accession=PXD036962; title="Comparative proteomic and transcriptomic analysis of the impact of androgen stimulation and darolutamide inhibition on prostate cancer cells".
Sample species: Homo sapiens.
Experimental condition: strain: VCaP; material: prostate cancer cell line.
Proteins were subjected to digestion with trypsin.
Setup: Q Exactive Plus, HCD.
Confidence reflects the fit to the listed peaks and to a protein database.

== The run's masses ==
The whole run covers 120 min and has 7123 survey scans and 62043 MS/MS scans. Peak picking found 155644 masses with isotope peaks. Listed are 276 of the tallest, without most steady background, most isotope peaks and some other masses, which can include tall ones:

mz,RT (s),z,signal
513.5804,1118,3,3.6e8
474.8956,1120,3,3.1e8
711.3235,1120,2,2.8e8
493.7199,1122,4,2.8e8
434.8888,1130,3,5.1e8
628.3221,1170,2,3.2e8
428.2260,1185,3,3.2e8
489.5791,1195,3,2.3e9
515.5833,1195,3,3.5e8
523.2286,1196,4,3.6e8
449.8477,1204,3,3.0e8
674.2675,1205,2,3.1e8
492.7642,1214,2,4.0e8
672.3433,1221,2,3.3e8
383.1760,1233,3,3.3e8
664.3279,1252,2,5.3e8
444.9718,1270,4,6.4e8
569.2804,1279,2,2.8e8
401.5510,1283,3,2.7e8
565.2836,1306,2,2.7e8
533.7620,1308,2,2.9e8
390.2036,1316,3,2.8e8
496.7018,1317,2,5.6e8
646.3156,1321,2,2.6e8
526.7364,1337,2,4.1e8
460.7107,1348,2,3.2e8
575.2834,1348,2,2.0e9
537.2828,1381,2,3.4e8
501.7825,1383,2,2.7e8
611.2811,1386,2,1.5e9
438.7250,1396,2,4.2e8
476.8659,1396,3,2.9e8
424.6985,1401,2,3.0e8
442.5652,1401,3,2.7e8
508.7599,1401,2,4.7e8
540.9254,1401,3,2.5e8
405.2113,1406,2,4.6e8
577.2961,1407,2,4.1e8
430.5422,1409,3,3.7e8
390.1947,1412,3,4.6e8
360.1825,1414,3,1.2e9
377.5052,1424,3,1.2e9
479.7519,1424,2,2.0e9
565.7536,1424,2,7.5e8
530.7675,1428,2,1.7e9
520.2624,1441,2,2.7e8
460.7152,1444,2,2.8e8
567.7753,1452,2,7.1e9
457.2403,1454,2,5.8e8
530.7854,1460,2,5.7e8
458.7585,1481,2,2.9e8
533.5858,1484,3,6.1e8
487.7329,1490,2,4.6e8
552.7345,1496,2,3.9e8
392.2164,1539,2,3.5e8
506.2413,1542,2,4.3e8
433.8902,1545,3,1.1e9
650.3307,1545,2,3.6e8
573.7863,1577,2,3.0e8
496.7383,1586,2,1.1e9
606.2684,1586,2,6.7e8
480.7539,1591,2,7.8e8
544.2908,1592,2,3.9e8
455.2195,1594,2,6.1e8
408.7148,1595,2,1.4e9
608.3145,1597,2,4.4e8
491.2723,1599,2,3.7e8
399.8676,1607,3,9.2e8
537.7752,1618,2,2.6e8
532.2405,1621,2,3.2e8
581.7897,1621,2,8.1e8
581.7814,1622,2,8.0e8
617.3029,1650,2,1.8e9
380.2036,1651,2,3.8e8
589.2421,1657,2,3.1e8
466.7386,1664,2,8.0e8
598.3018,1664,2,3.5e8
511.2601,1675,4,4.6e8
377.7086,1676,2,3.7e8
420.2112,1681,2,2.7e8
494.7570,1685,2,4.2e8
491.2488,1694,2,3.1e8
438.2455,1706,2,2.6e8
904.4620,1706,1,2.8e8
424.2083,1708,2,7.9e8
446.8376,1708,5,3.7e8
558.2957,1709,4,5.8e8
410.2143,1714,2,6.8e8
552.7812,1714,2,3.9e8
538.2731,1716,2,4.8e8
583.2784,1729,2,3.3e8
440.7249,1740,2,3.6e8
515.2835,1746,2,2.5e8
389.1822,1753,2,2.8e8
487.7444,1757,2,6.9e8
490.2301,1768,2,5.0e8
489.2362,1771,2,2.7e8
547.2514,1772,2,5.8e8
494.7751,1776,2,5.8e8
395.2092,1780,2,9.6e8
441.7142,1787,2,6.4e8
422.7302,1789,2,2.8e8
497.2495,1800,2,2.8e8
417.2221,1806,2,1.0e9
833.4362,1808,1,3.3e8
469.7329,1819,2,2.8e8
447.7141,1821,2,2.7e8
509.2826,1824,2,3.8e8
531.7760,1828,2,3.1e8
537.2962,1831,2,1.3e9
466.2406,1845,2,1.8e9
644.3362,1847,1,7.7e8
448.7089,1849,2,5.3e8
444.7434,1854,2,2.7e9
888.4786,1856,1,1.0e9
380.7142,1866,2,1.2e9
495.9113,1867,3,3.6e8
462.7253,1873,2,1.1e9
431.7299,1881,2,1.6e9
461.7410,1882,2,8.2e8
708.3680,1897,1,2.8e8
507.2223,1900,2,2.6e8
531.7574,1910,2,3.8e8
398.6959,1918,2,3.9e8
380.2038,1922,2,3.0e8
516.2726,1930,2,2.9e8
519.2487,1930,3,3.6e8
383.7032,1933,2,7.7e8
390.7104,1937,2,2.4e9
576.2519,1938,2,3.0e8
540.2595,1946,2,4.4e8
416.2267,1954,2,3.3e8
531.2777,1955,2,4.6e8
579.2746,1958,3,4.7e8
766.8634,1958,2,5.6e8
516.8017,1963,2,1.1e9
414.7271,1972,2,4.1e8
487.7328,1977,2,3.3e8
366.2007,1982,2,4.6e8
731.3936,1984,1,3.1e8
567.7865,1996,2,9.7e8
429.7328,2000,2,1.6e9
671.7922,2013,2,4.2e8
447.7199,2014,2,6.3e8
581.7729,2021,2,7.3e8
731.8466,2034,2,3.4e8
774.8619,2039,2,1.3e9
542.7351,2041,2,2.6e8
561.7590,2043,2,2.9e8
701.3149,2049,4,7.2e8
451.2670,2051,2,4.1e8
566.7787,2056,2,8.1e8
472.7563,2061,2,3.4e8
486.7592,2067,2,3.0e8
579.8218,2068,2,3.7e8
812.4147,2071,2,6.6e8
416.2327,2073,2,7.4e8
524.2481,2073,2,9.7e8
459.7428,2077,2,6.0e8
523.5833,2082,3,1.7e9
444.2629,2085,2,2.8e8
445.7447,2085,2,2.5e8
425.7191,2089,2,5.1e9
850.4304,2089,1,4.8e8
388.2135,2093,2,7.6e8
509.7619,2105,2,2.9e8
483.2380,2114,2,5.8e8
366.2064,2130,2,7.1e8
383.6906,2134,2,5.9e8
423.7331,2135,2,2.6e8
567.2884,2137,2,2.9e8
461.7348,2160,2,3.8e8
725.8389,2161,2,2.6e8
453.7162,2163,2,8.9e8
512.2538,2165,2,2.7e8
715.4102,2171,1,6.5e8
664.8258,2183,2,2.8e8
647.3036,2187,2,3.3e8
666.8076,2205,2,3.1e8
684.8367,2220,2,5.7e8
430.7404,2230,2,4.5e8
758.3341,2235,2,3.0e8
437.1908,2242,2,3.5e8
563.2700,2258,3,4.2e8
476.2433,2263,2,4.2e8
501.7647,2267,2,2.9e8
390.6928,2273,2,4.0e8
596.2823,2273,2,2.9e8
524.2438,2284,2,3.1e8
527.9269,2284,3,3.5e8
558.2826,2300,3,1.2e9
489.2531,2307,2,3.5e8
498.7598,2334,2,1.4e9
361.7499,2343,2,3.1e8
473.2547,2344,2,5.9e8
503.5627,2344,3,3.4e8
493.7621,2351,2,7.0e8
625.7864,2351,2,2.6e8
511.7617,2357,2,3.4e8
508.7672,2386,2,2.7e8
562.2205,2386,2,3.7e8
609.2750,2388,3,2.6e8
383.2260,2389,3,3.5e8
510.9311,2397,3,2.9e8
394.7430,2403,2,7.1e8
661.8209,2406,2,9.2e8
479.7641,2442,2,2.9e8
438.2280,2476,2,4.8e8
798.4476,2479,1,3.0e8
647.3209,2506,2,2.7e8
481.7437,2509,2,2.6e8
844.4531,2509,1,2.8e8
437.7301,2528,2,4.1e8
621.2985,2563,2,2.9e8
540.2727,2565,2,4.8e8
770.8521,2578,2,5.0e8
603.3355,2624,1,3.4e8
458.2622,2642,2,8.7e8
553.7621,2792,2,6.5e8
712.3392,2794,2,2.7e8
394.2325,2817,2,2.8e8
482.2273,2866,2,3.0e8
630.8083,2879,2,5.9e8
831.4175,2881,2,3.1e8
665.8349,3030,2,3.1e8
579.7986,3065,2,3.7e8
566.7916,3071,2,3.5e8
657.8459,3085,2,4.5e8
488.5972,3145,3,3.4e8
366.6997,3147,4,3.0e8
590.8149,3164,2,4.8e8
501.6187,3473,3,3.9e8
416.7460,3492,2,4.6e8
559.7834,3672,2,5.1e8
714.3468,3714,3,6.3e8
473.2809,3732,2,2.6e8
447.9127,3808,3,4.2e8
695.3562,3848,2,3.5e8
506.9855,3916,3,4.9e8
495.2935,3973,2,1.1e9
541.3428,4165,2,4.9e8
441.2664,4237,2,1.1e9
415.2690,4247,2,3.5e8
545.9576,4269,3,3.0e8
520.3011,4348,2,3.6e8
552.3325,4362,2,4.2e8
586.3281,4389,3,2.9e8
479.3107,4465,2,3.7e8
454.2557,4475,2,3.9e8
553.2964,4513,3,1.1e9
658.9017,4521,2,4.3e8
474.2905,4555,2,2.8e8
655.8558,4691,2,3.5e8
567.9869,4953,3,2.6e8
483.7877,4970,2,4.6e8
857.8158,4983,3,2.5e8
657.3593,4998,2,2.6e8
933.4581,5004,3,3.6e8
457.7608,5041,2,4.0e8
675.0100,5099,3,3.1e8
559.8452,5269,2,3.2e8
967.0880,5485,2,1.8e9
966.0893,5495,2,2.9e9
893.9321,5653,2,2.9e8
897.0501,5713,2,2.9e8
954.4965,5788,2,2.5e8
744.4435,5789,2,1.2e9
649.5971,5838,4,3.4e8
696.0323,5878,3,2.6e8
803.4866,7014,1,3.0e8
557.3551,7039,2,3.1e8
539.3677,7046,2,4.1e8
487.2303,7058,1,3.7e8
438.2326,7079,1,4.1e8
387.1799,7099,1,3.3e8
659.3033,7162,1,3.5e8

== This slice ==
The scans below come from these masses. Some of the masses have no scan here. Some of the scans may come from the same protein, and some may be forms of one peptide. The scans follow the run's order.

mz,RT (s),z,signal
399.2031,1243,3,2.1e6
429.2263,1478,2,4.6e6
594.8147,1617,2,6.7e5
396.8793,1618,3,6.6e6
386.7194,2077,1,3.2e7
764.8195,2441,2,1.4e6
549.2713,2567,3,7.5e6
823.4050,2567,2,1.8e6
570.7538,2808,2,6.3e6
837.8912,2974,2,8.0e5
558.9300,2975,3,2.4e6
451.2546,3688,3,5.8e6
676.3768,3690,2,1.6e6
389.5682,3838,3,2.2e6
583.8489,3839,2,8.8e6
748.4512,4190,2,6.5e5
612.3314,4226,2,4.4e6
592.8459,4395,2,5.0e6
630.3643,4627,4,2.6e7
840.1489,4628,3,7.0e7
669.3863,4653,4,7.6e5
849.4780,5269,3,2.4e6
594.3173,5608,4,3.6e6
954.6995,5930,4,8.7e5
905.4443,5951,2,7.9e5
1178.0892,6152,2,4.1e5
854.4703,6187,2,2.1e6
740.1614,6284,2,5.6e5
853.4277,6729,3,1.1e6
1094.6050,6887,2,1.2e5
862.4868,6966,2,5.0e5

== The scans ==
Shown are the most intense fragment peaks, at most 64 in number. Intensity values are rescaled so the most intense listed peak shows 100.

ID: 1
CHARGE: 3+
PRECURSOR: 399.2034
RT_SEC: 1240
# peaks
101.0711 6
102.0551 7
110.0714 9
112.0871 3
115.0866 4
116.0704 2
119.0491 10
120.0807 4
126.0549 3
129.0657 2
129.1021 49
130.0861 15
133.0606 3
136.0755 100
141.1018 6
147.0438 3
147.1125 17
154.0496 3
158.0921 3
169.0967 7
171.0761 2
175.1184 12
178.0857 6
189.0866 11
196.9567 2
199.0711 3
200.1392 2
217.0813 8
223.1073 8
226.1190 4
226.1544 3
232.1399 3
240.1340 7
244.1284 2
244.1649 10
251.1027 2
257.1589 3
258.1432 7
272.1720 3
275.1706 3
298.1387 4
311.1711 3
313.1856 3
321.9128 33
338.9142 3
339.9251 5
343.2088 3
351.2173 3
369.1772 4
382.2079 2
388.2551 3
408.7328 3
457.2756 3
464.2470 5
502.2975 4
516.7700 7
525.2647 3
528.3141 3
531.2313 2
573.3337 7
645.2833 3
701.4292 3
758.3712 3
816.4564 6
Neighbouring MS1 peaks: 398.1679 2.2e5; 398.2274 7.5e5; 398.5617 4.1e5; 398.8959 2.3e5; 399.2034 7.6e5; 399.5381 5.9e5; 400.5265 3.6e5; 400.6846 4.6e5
Candidate: YSEDKANLQK [99%]
Protein: GRIP and coiled-coil domain-containing protein 2 (GCC2, Q8IWJ2)
Fragment assignments:
147.1125: y1
275.1706: y2
388.2551: y3
502.2975: y4
573.3337: y5
701.4292: y6
351.2173: y6 2+
816.4564: y7
408.7328: y7 2+
516.7700: y9 2+
251.1027: b2
129.1021: y1-H2O
130.0861: y1-NH3
257.1589: y2-H2O
258.1432: y2-NH3
464.2470: y8-H2O 2+
223.1073: a2
189.0866: internal SE-CO
199.0711: internal SE-H2O
200.1392: internal KA
217.0813: internal SE
244.1284: internal DK
101.0711: imm Q
102.0551: imm E
136.0755: imm Y

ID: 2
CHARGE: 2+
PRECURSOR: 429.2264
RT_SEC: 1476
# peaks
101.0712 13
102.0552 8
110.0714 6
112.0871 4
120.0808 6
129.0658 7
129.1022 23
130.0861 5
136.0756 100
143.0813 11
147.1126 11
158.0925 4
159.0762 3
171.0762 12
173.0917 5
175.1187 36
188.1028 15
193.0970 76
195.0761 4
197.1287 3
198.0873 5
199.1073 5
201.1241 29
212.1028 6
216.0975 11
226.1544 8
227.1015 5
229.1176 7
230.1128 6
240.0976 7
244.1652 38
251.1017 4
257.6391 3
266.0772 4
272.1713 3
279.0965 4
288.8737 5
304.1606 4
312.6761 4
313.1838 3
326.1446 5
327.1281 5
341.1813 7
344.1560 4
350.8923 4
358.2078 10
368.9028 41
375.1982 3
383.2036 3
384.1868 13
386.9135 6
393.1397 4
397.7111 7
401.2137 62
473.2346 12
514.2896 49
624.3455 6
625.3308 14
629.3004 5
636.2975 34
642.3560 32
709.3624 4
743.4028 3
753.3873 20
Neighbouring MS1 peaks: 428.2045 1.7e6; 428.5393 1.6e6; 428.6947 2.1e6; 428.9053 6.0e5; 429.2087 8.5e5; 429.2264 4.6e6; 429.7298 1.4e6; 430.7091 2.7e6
Candidate: NTQLPER [99%]
Protein: Serine-protein kinase ATM (ATM, Q13315)
Fragment assignments:
175.1187: y1
304.1606: y2
401.2137: y3
642.3560: y5
743.4028: y6
216.0975: b2
344.1560: b3
158.0925: y1-NH3
383.2036: y3-H2O
384.1868: y3-NH3
624.3455: y5-H2O
625.3308: y5-NH3
312.6761: y5-H2O 2+
198.0873: b2-H2O
326.1446: b3-H2O
327.1281: b3-NH3
188.1028: a2
101.0712: imm Q
102.0552: imm E
112.0871: imm R-NH3

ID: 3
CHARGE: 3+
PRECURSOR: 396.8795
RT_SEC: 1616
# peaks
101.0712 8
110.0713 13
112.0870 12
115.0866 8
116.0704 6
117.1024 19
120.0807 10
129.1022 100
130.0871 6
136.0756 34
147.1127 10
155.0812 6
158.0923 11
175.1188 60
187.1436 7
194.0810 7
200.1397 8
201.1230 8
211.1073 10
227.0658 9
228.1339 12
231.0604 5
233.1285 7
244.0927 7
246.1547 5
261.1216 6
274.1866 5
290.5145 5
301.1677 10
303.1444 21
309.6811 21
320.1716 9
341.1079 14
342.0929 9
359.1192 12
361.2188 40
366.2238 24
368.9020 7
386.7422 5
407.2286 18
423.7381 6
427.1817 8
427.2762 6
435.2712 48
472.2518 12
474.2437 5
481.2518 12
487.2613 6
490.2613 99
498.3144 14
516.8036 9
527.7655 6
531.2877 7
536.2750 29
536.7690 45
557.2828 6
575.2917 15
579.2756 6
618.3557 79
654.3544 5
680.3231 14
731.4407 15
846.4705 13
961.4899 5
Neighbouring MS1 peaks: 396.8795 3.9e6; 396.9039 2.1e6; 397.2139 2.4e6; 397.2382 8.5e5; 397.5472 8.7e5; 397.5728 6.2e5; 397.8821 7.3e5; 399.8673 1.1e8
Candidate: VQDDIKESVR [99%]
Protein: Proteasome adapter and scaffold protein ECM29 (ECPAS, Q5VYK3)
Fragment assignments:
175.1188: y1
274.1866: y2
361.2188: y3
490.2613: y4
618.3557: y5
309.6811: y5 2+
731.4407: y6
366.2238: y6 2+
846.4705: y7
423.7381: y7 2+
961.4899: y8
481.2518: y8 2+
228.1339: b2
158.0923: y1-NH3
472.2518: y4-H2O
301.1677: y5-NH3 2+
536.2750: y9-H2O 2+
536.7690: y9-NH3 2+
211.1073: b2-NH3
200.1397: a2
231.0604: internal DD
244.0927: internal QD
359.1192: internal QDD
101.0712: imm Q
112.0870: imm R-NH3

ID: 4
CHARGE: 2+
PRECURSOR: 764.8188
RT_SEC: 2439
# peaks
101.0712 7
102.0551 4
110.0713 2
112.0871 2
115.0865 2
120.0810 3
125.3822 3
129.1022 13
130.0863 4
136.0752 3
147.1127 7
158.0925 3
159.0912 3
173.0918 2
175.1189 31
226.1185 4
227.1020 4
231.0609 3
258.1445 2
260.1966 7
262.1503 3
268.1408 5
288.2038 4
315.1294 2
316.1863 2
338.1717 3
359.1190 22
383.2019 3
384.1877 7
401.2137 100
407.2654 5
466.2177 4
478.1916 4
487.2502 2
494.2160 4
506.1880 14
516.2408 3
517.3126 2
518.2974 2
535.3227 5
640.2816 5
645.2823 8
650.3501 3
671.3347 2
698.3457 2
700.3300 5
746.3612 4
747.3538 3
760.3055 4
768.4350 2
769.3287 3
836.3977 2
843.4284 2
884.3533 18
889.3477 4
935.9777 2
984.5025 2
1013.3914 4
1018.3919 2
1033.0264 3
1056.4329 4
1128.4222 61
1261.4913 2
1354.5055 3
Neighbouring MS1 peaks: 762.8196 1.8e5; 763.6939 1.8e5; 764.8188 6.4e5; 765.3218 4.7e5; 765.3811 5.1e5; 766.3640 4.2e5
Candidate: [Gln->pyro-Glu]-QRGWEEDEDPER [99%]
Protein: U4/U6.U5 tri-snRNP-associated protein 1 (SART1, O43290)
Fragment assignments:
175.1189: y1
401.2137: y3
516.2408: y4
645.2823: y5
760.3055: y6
889.3477: y7
1018.3919: y8
1261.4913: y10
268.1408: b2
640.2816: b5
769.3287: b6
884.3533: b7
1013.3914: b8
1128.4222: b9
1354.5055: b11
158.0925: y1-NH3
383.2019: y3-H2O
384.1877: y3-NH3
494.2160: b4-NH3
227.1020: internal PE
101.0712: imm Q
102.0551: imm E
112.0871: imm R-NH3
159.0912: imm W

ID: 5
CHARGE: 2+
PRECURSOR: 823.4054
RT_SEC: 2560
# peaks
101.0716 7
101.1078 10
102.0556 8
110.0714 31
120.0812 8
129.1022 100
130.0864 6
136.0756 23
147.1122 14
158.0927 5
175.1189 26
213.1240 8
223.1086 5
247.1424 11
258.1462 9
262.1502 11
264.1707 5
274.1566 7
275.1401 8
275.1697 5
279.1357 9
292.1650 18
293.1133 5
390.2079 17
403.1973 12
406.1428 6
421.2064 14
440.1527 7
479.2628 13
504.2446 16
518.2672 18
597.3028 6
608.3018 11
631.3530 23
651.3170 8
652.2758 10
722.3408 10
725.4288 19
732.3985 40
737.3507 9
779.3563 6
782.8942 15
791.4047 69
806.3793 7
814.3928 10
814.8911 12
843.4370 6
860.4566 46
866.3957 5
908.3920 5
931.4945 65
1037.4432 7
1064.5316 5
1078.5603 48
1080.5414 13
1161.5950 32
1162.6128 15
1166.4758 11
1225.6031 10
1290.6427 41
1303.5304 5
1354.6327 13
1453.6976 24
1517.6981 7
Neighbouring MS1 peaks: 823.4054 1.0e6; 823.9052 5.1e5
Candidate: KYEM[Oxidation]FAQTLQQSR [99%]
Protein: Transitional endoplasmic reticulum ATPase (VCP, P55072)
Fragment assignments:
175.1189: y1
262.1502: y2
390.2079: y3
518.2672: y4
631.3530: y5
732.3985: y6
860.4566: y7
931.4945: y8
1078.5603: y9
1225.6031: y10
1354.6327: y11
1517.6981: y12
292.1650: b2
421.2064: b3
158.0927: y1-NH3
843.4370: y7-NH3
1161.5950: y10-CH4SO
1290.6427: y11-CH4SO
1453.6976: y12-CH4SO
274.1566: b2-H2O
275.1401: b2-NH3
403.1973: b3-H2O
504.2446: b4-CH4SO
651.3170: b5-CH4SO
1064.5316: b9-CH4SO
101.1078: a1
264.1707: a2
791.4047: p-CH4SO 2+
814.3928: p-H2O 2+
814.8911: p-NH3 2+
293.1133: internal YE
101.0716: imm Q
102.0556: imm E
120.0812: imm F
136.0756: imm Y

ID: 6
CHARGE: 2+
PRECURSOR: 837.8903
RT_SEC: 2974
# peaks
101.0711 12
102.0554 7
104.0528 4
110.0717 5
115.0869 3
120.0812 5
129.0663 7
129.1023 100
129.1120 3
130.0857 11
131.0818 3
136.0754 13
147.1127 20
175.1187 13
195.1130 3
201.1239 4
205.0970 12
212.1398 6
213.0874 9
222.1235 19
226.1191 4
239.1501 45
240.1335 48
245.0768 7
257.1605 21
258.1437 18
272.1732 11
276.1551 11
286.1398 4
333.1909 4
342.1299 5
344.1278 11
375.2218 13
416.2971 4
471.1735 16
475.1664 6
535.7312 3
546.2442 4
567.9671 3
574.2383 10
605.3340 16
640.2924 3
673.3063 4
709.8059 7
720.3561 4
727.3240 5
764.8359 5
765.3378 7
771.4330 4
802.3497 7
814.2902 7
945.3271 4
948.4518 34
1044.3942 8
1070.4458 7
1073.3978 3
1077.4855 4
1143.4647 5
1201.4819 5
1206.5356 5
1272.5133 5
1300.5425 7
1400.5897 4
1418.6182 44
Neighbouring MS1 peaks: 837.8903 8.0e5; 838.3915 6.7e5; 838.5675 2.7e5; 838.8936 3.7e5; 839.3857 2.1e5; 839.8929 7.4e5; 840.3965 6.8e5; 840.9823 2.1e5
Candidate: KQPDEEPMDMVVEK [99%]
Protein: Protein O-GlcNAcase (OGA, O60502)
Fragment assignments:
147.1127: y1
276.1551: y2
375.2218: y3
605.3340: y5
720.3561: y6
948.4518: y8
1077.4855: y9
1206.5356: y10
1418.6182: y12
709.8059: y12 2+
257.1605: b2
727.3240: b6
1070.4458: b9
535.7312: b9 2+
1201.4819: b10
1300.5425: b11
764.8359: b13 2+
129.1023: y1-H2O
130.0857: y1-NH3
258.1437: y2-H2O
239.1501: b2-H2O
240.1335: b2-NH3
213.0874: internal PD
226.1191: internal QP
245.0768: internal DE
342.1299: internal PDE
344.1278: internal PMD
471.1735: internal PDEE
475.1664: internal PMDM
574.2383: internal PMDMV
673.3063: internal PMDMVV
101.0711: imm Q
102.0554: imm E
104.0528: imm M
765.3378: b13 2+ iso1

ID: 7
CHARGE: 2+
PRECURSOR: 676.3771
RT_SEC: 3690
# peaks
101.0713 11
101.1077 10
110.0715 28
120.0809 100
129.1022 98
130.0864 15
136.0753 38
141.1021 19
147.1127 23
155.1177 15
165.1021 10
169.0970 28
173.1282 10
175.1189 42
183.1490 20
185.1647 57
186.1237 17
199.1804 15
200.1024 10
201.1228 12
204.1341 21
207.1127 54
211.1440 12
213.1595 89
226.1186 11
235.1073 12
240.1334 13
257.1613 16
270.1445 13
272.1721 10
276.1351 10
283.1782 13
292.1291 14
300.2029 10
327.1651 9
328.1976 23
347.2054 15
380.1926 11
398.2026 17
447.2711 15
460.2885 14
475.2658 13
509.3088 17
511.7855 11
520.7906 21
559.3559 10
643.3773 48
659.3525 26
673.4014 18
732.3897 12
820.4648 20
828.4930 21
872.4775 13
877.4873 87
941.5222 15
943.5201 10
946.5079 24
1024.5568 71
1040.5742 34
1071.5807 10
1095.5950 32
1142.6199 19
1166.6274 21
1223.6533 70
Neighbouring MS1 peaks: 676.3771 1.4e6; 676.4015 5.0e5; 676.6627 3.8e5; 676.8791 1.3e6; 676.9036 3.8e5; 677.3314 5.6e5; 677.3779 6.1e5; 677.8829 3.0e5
Candidate: KGAAFGFNVIATR [99%]
Protein: Proteasome adapter and scaffold protein ECM29 (ECPAS, Q5VYK3)
Fragment assignments:
175.1189: y1
347.2054: y3
460.2885: y4
559.3559: y5
673.4014: y6
820.4648: y7
877.4873: y8
1024.5568: y9
1095.5950: y10
1166.6274: y11
1223.6533: y12
186.1237: b2
257.1613: b3
328.1976: b4
475.2658: b5
169.0970: b2-NH3
240.1334: b3-NH3
101.1077: a1
300.2029: a4
447.2711: a5
200.1024: internal GAA
276.1351: internal AFG
120.0809: imm F

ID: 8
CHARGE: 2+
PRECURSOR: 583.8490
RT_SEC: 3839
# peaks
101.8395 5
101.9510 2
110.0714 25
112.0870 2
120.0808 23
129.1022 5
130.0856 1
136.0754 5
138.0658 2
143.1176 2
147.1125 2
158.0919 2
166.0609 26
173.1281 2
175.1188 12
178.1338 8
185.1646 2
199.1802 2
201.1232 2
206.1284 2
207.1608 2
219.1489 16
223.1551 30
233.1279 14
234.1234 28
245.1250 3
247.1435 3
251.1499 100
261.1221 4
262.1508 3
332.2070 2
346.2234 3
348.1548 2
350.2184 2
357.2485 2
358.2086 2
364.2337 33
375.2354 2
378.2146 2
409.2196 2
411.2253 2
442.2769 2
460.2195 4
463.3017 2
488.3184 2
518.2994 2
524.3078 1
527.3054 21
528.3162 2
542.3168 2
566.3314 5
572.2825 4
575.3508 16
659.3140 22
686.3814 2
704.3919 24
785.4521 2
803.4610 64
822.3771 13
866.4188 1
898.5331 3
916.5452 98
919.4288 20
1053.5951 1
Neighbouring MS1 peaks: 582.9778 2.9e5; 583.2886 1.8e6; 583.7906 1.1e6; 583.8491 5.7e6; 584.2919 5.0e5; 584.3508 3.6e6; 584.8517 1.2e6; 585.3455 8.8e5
Candidate: LHLVESLLSR [99%]
Protein: Proteasome adapter and scaffold protein ECM29 (ECPAS, Q5VYK3)
Fragment assignments:
175.1188: y1
262.1508: y2
375.2354: y3
488.3184: y4
575.3508: y5
704.3919: y6
803.4610: y7
916.5452: y8
1053.5951: y9
527.3054: y9 2+
251.1499: b2
364.2337: b3
463.3017: b4
158.0919: y1-NH3
245.1250: y2-NH3
358.2086: y3-NH3
686.3814: y6-H2O
785.4521: y7-H2O
898.5331: y8-H2O
518.2994: y9-H2O 2+
346.2234: b3-H2O
223.1551: a2
173.1281: internal SL-CO
201.1232: internal SL
350.2184: internal HLV
110.0714: imm H
112.0870: imm R-NH3
Probable co-eluting peptide: FVPYSYFSR/2 at m/z 583.29, with b2 247.1435, y3 409.2196, y4 572.2825, y5 659.3140, y6 822.3771, y7 919.4288

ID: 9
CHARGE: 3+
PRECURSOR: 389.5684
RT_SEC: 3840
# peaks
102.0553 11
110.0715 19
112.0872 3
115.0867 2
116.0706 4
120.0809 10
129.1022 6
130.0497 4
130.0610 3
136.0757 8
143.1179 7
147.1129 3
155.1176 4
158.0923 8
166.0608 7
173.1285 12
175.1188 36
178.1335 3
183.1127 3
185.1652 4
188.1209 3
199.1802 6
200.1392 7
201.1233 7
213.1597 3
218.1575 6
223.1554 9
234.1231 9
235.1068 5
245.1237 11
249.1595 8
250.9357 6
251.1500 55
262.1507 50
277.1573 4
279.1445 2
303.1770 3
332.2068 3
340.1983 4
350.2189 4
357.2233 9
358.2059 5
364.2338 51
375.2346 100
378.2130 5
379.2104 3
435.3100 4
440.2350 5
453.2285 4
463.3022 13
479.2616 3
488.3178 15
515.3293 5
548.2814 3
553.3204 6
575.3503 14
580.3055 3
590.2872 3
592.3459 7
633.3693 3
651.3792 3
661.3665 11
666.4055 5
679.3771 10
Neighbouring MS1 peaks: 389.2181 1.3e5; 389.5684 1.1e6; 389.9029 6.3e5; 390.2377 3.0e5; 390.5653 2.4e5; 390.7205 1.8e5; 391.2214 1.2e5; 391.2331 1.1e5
The same neutral mass as scan 8, at another charge and at about the same time. The peaks in common include scan 8's b2, b3, b4, y1, y2, y3, y4 and y5.
Candidate: LHLVESLLSR [99%]
Protein: Proteasome adapter and scaffold protein ECM29 (ECPAS, Q5VYK3)
Fragment assignments:
175.1188: y1
262.1507: y2
375.2346: y3
188.1209: y3 2+
488.3178: y4
575.3503: y5
251.1500: b2
364.2338: b3
463.3022: b4
592.3459: b5
679.3771: b6
158.0923: y1-NH3
245.1237: y2-NH3
357.2233: y3-H2O
358.2059: y3-NH3
661.3665: b6-H2O
223.1554: a2
435.3100: a4
651.3792: a6
173.1285: internal SL-CO
183.1127: internal SL-H2O
185.1652: internal LV-CO
201.1233: internal SL
213.1597: internal LV
350.2189: internal HLV
479.2616: internal HLVE
102.0553: imm E
110.0715: imm H
112.0872: imm R-NH3

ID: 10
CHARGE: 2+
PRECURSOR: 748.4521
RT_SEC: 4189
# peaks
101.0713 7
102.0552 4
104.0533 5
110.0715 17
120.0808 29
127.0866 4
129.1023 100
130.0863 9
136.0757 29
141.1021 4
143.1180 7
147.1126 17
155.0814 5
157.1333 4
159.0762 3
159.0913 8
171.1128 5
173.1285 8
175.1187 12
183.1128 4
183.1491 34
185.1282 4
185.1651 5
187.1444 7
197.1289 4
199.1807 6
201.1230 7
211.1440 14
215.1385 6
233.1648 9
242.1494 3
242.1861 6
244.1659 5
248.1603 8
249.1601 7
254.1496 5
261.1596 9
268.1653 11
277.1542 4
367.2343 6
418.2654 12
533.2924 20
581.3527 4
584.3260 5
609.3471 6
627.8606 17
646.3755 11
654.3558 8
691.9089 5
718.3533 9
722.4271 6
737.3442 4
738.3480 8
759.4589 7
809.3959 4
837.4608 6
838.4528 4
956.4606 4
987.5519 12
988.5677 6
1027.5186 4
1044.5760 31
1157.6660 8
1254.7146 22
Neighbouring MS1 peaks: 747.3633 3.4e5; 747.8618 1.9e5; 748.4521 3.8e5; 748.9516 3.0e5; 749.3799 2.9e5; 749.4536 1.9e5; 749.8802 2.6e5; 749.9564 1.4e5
Candidate: IKPLGPMLLN[Deamidated]GLTK [99%]
Protein: Proteasome adapter and scaffold protein ECM29 (ECPAS, Q5VYK3)
Fragment assignments:
147.1126: y1
248.1603: y2
418.2654: y4
533.2924: y5
646.3755: y6
759.4589: y7
987.5519: y9
1044.5760: y10
1157.6660: y11
1254.7146: y12
627.8606: y12 2+
691.9089: y13 2+
242.1861: b2
129.1023: y1-H2O
130.0863: y1-NH3
268.1653: internal PLG
104.0533: imm M

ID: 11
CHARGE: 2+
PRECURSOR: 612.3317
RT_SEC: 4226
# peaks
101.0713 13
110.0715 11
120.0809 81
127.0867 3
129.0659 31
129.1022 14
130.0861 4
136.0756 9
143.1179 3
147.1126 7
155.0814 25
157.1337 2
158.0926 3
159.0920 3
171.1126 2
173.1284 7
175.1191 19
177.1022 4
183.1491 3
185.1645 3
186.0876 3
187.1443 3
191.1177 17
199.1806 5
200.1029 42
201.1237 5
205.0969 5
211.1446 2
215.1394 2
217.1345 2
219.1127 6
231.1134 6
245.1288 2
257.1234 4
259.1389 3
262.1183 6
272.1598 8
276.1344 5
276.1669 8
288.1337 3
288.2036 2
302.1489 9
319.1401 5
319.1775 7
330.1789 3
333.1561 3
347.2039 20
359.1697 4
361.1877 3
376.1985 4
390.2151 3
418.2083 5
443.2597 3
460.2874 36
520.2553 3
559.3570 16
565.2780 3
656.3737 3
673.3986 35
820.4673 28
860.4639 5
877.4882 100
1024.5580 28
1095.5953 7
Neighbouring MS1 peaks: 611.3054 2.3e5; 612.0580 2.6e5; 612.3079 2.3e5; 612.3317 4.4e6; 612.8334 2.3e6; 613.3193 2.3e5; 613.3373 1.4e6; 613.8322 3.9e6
Against scan 7, this peptide measures about 128.09 Da lighter. Recurring here: scan 7's y3, y4, y5, y6, y7, y8, y9 and y10. Moved by the same mass: scan 7's b3 to 129.0659 (b2 here), b4 to 200.1029 (b3 here).
Candidate: GAAFGFNVIATR [99%]
Protein: Proteasome adapter and scaffold protein ECM29 (ECPAS, Q5VYK3)
Fragment assignments:
175.1191: y1
276.1669: y2
347.2039: y3
460.2874: y4
559.3570: y5
673.3986: y6
820.4673: y7
877.4882: y8
1024.5580: y9
1095.5953: y10
129.0659: b2
200.1029: b3
158.0926: y1-NH3
259.1389: y2-NH3
330.1789: y3-NH3
443.2597: y4-NH3
656.3737: y6-NH3
860.4639: y8-NH3
101.0713: a2
177.1022: internal FG-CO
191.1177: internal AF-CO
205.0969: internal FG
219.1127: internal AF
262.1183: internal FN
276.1344: internal AFG
319.1401: internal GFN
361.1877: internal FNV
418.2083: internal GFNV
120.0809: imm F

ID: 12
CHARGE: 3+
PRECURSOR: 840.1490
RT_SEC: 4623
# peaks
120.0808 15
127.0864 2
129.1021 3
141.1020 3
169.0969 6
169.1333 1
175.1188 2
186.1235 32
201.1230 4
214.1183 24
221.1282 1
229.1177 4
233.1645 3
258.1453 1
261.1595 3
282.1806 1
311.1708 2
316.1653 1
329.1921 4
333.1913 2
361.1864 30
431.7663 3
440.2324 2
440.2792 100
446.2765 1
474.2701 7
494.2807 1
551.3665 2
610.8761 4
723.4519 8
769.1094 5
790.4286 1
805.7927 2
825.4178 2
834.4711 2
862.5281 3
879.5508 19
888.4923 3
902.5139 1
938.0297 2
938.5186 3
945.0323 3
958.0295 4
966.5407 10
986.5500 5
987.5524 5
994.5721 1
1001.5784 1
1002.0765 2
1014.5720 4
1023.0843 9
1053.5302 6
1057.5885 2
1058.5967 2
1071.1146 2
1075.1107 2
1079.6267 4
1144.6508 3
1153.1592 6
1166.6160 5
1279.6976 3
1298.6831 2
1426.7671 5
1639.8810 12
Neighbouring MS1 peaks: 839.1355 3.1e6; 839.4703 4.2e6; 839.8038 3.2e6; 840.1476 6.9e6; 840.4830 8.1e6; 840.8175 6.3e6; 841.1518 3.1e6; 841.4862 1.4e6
Candidate: NVFIIGATNRPDIIDPAILRPGR [99%]
Protein: Transitional endoplasmic reticulum ATPase (VCP, P55072)
Fragment assignments:
175.1188: y1
329.1921: y3
879.5508: y8
440.2792: y8 2+
994.5721: y9
610.8761: y11 2+
902.5139: y16 2+
938.0297: y17 2+
966.5407: y18 2+
1023.0843: y19 2+
1079.6267: y20 2+
1153.1592: y21 2+
769.1094: y21 3+
214.1183: b2
361.1864: b3
474.2701: b4
1298.6831: b12
1639.8810: b15
862.5281: y8-NH3
431.7663: y8-NH3 2+
958.0295: y18-NH3 2+
1014.5720: y19-NH3 2+
1071.1146: y20-NH3 2+
1144.6508: y21-NH3 2+
186.1235: a2
333.1913: a3
446.2765: a4
834.4711: p-NH3 3+
141.1020: internal PA-CO
169.0969: internal PA
201.1230: internal DI-CO
229.1177: internal DI
233.1645: internal FI-CO
261.1595: internal FI
282.1806: internal PAI
551.3665: internal PAILR
120.0808: imm F

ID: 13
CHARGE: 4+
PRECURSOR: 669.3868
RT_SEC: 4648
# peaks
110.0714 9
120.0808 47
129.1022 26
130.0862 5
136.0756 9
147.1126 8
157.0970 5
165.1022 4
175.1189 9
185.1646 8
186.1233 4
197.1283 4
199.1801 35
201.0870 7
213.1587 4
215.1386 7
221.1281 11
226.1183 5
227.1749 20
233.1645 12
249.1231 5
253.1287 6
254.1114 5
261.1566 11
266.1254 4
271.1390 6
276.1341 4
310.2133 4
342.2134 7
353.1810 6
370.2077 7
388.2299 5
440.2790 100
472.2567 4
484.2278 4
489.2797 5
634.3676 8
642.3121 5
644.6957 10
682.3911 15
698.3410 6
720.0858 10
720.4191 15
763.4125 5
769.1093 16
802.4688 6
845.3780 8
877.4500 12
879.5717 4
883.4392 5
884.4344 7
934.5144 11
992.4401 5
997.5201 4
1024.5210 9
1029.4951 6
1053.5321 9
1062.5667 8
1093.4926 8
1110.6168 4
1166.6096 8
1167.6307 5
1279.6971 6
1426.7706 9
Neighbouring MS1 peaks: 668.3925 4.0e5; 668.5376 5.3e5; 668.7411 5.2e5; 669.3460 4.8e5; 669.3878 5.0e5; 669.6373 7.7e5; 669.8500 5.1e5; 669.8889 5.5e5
Candidate: no reliable match

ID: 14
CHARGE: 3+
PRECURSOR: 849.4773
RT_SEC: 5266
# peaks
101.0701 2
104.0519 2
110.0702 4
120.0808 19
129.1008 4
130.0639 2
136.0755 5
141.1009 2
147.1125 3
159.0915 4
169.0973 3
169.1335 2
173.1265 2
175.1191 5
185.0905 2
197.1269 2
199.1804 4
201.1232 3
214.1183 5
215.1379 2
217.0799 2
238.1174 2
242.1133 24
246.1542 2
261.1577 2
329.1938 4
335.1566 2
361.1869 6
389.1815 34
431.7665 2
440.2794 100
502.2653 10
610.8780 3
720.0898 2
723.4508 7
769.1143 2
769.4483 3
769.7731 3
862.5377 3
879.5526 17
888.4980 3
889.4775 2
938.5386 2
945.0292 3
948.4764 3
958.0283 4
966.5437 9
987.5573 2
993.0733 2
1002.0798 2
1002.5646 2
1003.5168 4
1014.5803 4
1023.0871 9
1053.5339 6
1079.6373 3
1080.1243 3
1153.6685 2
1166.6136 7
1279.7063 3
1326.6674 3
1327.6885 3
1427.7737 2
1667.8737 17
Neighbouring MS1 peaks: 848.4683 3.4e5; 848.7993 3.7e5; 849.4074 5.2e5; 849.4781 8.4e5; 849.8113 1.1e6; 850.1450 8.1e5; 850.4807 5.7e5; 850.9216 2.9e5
Candidate: [Formyl]-NVFIIGATNRPDIIDPAILRPGR [40%] / anything else [60%]
Protein: Transitional endoplasmic reticulum ATPase (VCP, P55072), if the peptide is right
Fragment assignments:
175.1191: y1
329.1938: y3
879.5526: y8
440.2794: y8 2+
610.8780: y11 2+
966.5437: y18 2+
1023.0871: y19 2+
720.0898: y20 3+
769.1143: y21 3+
242.1133: b2
389.1815: b3
502.2653: b4
1667.8737: b15
431.7665: y8-NH3 2+
958.0283: y18-NH3 2+
1014.5803: y19-NH3 2+
214.1183: a2
361.1869: a3
141.1009: internal PA-CO
169.0973: internal PA
261.1577: internal FI
120.0808: imm F
769.4483: y21 3+ iso1

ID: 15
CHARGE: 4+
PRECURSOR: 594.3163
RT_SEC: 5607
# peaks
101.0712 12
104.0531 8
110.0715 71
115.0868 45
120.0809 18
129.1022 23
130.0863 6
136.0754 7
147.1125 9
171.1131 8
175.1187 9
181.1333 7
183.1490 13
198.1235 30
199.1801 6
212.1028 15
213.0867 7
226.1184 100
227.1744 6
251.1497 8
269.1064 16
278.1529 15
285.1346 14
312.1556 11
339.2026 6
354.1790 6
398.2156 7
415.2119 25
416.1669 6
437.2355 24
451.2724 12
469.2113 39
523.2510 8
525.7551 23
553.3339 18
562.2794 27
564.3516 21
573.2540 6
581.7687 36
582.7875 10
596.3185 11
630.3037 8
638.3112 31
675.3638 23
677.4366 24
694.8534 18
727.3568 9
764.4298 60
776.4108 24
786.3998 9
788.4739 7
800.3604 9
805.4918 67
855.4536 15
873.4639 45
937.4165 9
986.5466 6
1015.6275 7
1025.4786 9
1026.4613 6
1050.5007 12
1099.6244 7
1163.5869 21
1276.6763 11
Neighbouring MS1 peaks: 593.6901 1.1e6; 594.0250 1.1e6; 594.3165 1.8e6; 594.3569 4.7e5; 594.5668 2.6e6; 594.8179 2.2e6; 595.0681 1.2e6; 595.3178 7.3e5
Candidate: PQPQQDSLMHLLIPTLFHMK [99%]
Protein: Proteasome adapter and scaffold protein ECM29 (ECPAS, Q5VYK3)
Fragment assignments:
147.1125: y1
278.1529: y2
415.2119: y3
562.2794: y4
675.3638: y5
776.4108: y6
873.4639: y7
437.2355: y7 2+
986.5466: y8
1099.6244: y9
226.1184: b2
1025.4786: b9
581.7687: b10 2+
638.3112: b11 2+
694.8534: b12 2+
129.1022: y1-H2O
130.0863: y1-NH3
855.4536: y7-H2O
573.2540: b10-NH3 2+
198.1235: a2
199.1801: internal LL-CO
227.1744: internal LL
251.1497: internal HL
269.1064: internal MH
285.1346: internal FH
354.1790: internal QPQ
398.2156: internal LFH
596.3185: internal PTLFH
727.3568: internal PTLFHM
101.0712: imm Q
104.0531: imm M
110.0715: imm H
120.0809: imm F

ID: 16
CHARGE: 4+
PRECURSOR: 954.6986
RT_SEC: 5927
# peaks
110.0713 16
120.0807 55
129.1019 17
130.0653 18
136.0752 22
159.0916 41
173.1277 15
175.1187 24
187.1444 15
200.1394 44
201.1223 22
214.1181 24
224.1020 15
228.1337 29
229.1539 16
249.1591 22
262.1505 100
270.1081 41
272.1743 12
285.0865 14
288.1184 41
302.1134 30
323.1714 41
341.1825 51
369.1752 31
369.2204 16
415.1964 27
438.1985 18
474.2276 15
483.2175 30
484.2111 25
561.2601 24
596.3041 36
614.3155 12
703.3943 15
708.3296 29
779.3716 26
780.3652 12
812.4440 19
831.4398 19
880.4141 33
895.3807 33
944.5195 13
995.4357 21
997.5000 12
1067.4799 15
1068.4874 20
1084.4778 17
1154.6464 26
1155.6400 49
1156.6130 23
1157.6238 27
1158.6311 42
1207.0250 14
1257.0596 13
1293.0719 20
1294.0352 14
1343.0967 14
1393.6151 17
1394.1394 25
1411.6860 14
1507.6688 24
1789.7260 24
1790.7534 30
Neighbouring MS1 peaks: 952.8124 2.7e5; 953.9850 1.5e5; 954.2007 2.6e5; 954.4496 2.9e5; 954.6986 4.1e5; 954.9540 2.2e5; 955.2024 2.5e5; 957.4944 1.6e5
Candidate: EGTVNIWDLTTATLMHQIPCHSGIVCDTAFSPDSR [90%]
Protein: Protein FAN (NSMAF, Q92636)
Fragment assignments:
175.1187: y1
262.1505: y2
474.2276: y4
561.2601: y5
708.3296: y6
779.3716: y7
880.4141: y8
995.4357: y9
288.1184: b3
614.3155: b6
270.1081: b3-H2O
369.1752: b4-H2O
483.2175: b5-H2O
596.3041: b6-H2O
415.1964: internal IWD
110.0713: imm H
120.0807: imm F
159.0916: imm W

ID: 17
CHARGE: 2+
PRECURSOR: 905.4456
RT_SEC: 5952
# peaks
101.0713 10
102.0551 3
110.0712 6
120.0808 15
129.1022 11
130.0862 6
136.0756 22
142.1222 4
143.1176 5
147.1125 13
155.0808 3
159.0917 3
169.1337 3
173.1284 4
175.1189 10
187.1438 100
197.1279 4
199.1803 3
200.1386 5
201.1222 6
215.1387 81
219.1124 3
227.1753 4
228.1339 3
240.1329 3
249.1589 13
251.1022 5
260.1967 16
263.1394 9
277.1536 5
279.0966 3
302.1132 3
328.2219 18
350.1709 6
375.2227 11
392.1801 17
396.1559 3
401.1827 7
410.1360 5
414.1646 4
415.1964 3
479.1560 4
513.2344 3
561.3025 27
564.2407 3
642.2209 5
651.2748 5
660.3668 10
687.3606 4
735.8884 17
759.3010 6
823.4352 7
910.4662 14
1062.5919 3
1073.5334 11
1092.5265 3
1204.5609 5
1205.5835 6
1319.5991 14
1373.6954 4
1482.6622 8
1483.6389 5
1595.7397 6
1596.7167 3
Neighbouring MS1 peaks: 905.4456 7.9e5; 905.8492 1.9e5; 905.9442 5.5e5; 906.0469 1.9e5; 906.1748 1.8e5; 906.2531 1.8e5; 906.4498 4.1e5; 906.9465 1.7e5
Candidate: TILYDMYSYVWDIK [99%]
Protein: Protein O-GlcNAcase (OGA, O60502)
Fragment assignments:
147.1125: y1
260.1967: y2
375.2227: y3
561.3025: y4
660.3668: y5
823.4352: y6
910.4662: y7
1073.5334: y8
1204.5609: y9
1319.5991: y10
1482.6622: y11
1595.7397: y12
215.1387: b2
328.2219: b3
129.1022: y1-H2O
130.0862: y1-NH3
197.1279: b2-H2O
187.1438: a2
199.1803: internal IL-CO
227.1753: internal IL
249.1589: internal LY-CO
251.1022: internal YS
263.1394: internal YV
277.1536: internal LY
279.0966: internal YD
302.1132: internal WD
350.1709: internal SYV
392.1801: internal LYD
396.1559: internal YSY-H2O
401.1827: internal VWD
410.1360: internal YDM
414.1646: internal YSY
415.1964: internal WDI
513.2344: internal YSYV
564.2407: internal YVWD
136.0756: imm Y
159.0917: imm W

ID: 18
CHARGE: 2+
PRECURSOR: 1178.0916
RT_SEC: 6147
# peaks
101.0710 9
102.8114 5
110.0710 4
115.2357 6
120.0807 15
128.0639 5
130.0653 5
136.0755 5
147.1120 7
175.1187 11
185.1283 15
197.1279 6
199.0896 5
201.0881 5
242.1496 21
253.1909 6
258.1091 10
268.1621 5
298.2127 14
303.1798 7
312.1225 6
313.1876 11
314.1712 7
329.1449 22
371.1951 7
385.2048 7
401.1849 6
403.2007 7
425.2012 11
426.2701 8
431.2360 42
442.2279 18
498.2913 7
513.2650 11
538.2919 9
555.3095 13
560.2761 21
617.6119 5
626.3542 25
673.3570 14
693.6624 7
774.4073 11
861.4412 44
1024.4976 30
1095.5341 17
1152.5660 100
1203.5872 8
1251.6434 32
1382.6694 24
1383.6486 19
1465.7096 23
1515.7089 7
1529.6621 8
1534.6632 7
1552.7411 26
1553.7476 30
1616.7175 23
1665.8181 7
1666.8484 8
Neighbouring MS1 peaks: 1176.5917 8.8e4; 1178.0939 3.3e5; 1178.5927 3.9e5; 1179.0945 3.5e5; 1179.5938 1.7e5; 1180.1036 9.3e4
Candidate: LAIQEALSM[Oxidation]MVGAYSTLEGAQR [98%]
Protein: Proteasome adapter and scaffold protein ECM29 (ECPAS, Q5VYK3)
Fragment assignments:
175.1187: y1
303.1798: y2
431.2360: y4
560.2761: y5
673.3570: y6
774.4073: y7
861.4412: y8
1024.4976: y9
1095.5341: y10
1152.5660: y11
1251.6434: y12
1382.6694: y13
1616.7175: y15
185.1283: b2
298.2127: b3
426.2701: b4
555.3095: b5
626.3542: b6
1203.5872: b11
1465.7096: y14-CH4SO
1552.7411: y15-CH4SO
538.2919: b5-NH3
1665.8181: b16-NH3
201.0881: internal EA
242.1496: internal IQ
258.1091: internal QE
313.1876: internal AIQ
314.1712: internal EAL
329.1449: internal QEA
442.2279: internal AIQE
101.0710: imm Q
136.0755: imm Y
1553.7476: y15-CH4SO iso1

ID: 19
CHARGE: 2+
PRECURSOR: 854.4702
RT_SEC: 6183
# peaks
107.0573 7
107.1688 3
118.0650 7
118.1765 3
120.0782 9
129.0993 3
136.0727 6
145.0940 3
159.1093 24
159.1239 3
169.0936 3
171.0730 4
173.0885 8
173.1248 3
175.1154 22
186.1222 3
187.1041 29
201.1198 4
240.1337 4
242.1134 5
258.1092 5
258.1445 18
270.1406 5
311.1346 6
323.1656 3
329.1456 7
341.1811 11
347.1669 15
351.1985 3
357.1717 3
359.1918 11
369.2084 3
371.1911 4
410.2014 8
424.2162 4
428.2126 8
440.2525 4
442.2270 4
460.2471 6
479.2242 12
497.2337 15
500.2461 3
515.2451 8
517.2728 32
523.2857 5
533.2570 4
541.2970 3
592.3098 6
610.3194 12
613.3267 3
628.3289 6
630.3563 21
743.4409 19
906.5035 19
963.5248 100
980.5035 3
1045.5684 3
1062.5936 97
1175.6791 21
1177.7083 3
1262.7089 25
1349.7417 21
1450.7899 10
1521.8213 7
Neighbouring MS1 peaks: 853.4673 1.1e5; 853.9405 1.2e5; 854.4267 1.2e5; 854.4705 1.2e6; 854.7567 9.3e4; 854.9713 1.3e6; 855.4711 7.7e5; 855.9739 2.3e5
Candidate: SVATSSIVGYILGLGDR [99%]
Protein: Serine-protein kinase ATM (ATM, Q13315)
Fragment assignments:
347.1669: y3
460.2471: y4
517.2728: y5
630.3563: y6
743.4409: y7
906.5035: y8
963.5248: y9
1062.5936: y10
1175.6791: y11
1262.7089: y12
1349.7417: y13
1450.7899: y14
1521.8213: y15
258.1445: b3
359.1918: b4
533.2570: b6
500.2461: y5-NH3
613.3267: y6-NH3
1045.5684: y10-NH3
523.2857: y10-NH3 2+
240.1337: b3-H2O
341.1811: b4-H2O
428.2126: b5-H2O
515.2451: b6-H2O
628.3289: b7-H2O

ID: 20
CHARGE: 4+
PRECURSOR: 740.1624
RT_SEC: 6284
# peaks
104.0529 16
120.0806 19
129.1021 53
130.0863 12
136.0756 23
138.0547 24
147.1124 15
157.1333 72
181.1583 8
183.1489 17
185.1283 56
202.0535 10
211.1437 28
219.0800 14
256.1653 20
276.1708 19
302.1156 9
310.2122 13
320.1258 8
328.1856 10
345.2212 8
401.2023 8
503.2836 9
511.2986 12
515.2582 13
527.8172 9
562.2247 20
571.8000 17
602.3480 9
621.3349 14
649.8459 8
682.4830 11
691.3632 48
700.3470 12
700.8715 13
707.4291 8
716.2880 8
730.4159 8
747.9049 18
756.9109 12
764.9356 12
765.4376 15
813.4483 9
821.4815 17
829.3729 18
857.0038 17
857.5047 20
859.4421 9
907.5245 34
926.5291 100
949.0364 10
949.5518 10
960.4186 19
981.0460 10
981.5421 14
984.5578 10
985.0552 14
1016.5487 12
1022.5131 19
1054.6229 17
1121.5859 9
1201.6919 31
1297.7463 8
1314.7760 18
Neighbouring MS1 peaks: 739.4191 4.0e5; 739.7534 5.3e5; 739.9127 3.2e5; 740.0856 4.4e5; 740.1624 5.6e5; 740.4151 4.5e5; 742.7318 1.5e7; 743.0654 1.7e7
Candidate: DALENHLHVIVGTLIPLVYEQVEVQK via the M+1 peak [99%]
Protein: Serine-protein kinase ATM (ATM, Q13315)
Fragment assignments:
147.1124: y1
503.2836: y4
602.3480: y5
859.4421: y7
1022.5131: y8
1121.5859: y9
515.2582: b9 2+
571.8000: b10 2+
621.3349: b11 2+
649.8459: b12 2+
756.9109: b14 2+
813.4483: b15 2+
129.1021: y1-H2O
130.0863: y1-NH3
691.3632: b13-H2O 2+
747.9049: b14-H2O 2+
310.2122: internal PLV
328.1856: internal VEV
136.0756: imm Y

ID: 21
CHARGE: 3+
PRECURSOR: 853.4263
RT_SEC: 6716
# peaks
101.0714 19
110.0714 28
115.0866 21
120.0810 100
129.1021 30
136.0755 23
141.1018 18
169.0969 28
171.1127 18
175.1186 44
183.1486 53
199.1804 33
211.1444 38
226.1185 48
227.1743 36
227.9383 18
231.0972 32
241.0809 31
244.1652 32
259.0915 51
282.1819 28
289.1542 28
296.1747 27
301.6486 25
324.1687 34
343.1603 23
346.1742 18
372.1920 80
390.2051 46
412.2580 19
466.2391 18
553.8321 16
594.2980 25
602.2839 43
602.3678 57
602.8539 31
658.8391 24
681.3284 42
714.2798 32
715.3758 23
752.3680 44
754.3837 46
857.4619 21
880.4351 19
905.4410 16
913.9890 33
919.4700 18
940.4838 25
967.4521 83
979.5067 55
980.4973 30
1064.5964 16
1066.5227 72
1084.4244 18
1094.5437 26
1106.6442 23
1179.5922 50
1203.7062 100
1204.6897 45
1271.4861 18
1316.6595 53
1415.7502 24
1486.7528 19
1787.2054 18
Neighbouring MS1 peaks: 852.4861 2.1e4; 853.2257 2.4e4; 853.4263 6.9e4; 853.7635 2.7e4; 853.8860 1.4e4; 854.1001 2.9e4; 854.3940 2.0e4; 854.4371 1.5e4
Candidate: EELDNMLNLAVHLVSQASGAGAYR [99%]
Protein: Integrator complex subunit 5 (INTS5, Q6P9B9)
Fragment assignments:
175.1186: y1
466.2391: y4
594.2980: y6
681.3284: y7
752.3680: y8
880.4351: y9
967.4521: y10
1066.5227: y11
1179.5922: y12
1316.6595: y13
658.8391: y13 2+
1415.7502: y14
1486.7528: y15
857.4619: y17 2+
913.9890: y18 2+
979.5067: y19 2+
259.0915: b2
241.0809: b2-H2O
714.2798: b6-H2O
231.0972: a2
343.1603: internal LDN
101.0714: imm Q
110.0714: imm H
136.0755: imm Y

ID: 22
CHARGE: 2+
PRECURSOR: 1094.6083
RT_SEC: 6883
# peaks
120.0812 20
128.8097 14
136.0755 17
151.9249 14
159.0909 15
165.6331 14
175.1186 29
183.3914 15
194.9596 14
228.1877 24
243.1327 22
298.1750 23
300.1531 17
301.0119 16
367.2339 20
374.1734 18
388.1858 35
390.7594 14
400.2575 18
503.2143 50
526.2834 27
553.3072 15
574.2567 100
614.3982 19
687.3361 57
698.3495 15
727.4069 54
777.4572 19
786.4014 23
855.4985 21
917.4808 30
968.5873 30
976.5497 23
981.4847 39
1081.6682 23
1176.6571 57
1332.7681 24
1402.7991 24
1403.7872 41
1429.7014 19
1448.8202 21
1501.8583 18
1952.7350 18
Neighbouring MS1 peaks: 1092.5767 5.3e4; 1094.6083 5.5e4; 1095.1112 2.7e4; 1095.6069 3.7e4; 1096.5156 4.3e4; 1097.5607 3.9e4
Candidate: [Formyl]-TLMEALVASYLIKPEVQVR [90%]
Protein: Proteasome adapter and scaffold protein ECM29 (ECPAS, Q5VYK3)
Fragment assignments:
175.1186: y1
727.4069: y6
855.4985: y7
968.5873: y8
1081.6682: y9
1402.7991: y12
1501.8583: y13
243.1327: b2
374.1734: b3
503.2143: b4
574.2567: b5
687.3361: b6
786.4014: b7
136.0755: imm Y

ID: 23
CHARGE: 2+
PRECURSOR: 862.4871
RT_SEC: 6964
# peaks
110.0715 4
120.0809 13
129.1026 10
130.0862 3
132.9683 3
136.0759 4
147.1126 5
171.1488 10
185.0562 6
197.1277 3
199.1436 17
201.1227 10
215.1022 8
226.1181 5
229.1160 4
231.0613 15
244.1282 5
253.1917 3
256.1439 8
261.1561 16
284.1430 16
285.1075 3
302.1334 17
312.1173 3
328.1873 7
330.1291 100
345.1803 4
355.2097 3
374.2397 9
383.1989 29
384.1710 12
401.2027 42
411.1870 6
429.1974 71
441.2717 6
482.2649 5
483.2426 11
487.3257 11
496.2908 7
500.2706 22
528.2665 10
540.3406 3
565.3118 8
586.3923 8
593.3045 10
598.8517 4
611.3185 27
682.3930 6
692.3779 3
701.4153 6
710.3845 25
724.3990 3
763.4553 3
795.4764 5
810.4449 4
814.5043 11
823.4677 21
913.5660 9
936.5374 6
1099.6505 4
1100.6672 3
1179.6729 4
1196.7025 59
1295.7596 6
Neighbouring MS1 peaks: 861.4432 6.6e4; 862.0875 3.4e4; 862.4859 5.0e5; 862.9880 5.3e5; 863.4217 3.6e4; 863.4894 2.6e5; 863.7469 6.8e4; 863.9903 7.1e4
Candidate: VN[Deamidated]DVVPWVLDVILNK [98%]
Protein: Proteasome adapter and scaffold protein ECM29 (ECPAS, Q5VYK3)
Fragment assignments:
147.1126: y1
261.1561: y2
374.2397: y3
487.3257: y4
586.3923: y5
701.4153: y6
814.5043: y7
913.5660: y8
1099.6505: y9
1196.7025: y10
598.8517: y10 2+
1295.7596: y11
215.1022: b2
330.1291: b3
429.1974: b4
528.2665: b5
129.1026: y1-H2O
130.0862: y1-NH3
244.1282: y2-NH3
1179.6729: y10-NH3
312.1173: b3-H2O
411.1870: b4-H2O
302.1334: a3
401.2027: a4
500.2706: a5
171.1488: internal VV-CO
197.1277: internal VP
199.1436: internal VV
201.1227: internal LD-CO
229.1160: internal LD
231.0613: internal N[Deamidated]D
328.1873: internal VLD
441.2717: internal LDVI
496.2908: internal PWVL
611.3185: internal PWVLD
710.3845: internal PWVLDV

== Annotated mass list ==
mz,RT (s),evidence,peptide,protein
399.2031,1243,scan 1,YSEDKANLQK,GCC2
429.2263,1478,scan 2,NTQLPER,ATM
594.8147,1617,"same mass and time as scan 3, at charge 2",VQDDIKESVR,ECPAS
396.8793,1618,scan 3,VQDDIKESVR,ECPAS
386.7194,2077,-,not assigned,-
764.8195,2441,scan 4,[Gln->pyro-Glu]-QRGWEEDEDPER,SART1
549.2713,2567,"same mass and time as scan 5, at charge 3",KYEM[Oxidation]FAQTLQQSR,VCP
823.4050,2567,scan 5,KYEM[Oxidation]FAQTLQQSR,VCP
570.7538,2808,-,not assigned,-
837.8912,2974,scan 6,KQPDEEPMDMVVEK,OGA
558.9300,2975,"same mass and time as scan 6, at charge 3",KQPDEEPMDMVVEK,OGA
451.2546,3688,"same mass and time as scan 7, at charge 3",KGAAFGFNVIATR,ECPAS
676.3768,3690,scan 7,KGAAFGFNVIATR,ECPAS
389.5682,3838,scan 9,LHLVESLLSR,ECPAS
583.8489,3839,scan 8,LHLVESLLSR,ECPAS
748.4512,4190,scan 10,IKPLGPMLLN[Deamidated]GLTK,ECPAS
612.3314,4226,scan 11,GAAFGFNVIATR,ECPAS
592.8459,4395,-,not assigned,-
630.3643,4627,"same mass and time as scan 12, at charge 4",NVFIIGATNRPDIIDPAILRPGR,VCP
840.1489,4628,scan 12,NVFIIGATNRPDIIDPAILRPGR,VCP
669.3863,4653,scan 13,not assigned,-
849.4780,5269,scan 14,[Formyl]-NVFIIGATNRPDIIDPAILRPGR (only a guess),"VCP, if the peptide is right"
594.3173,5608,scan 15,PQPQQDSLMHLLIPTLFHMK,ECPAS
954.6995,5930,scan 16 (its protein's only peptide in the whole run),EGTVNIWDLTTATLMHQIPCHSGIVCDTAFSPDSR,NSMAF (rests on one peptide)
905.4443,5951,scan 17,TILYDMYSYVWDIK,OGA
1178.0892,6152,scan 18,LAIQEALSM[Oxidation]MVGAYSTLEGAQR,ECPAS
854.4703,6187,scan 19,SVATSSIVGYILGLGDR,ATM
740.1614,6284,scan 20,DALENHLHVIVGTLIPLVYEQVEVQK via the M+1 peak,ATM
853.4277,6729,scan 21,EELDNMLNLAVHLVSQASGAGAYR,INTS5
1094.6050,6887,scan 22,[Formyl]-TLMEALVASYLIKPEVQVR,ECPAS
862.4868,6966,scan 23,VN[Deamidated]DVVPWVLDVILNK,ECPAS

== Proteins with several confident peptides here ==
- Scans 2, 19 and 20: 3 peptides of Serine-protein kinase ATM (ATM, Q13315). These scans cover residues 1511-1536, 2267-2273 and 2855-2871 of its 3056 residues.
- Scans 3, 7, 8, 9, 10, 11, 15, 18, 22 and 23: 9 peptides of Proteasome adapter and scaffold protein ECM29 (ECPAS, Q5VYK3). These scans cover residues 130-149, 391-404, 457-497, 838-847, 935-949, 1099-1111 and 1212-1221 of its 1845 residues.
- Scans 5 and 12: 2 peptides of Transitional endoplasmic reticulum ATPase (VCP, P55072). These scans cover residues 616-638 and 754-766 of its 806 residues. Scan 14 may belong here too.
- Scans 6 and 17: 2 peptides of Protein O-GlcNAcase (OGA, O60502). These scans cover residues 458-471 and 635-648 of its 916 residues.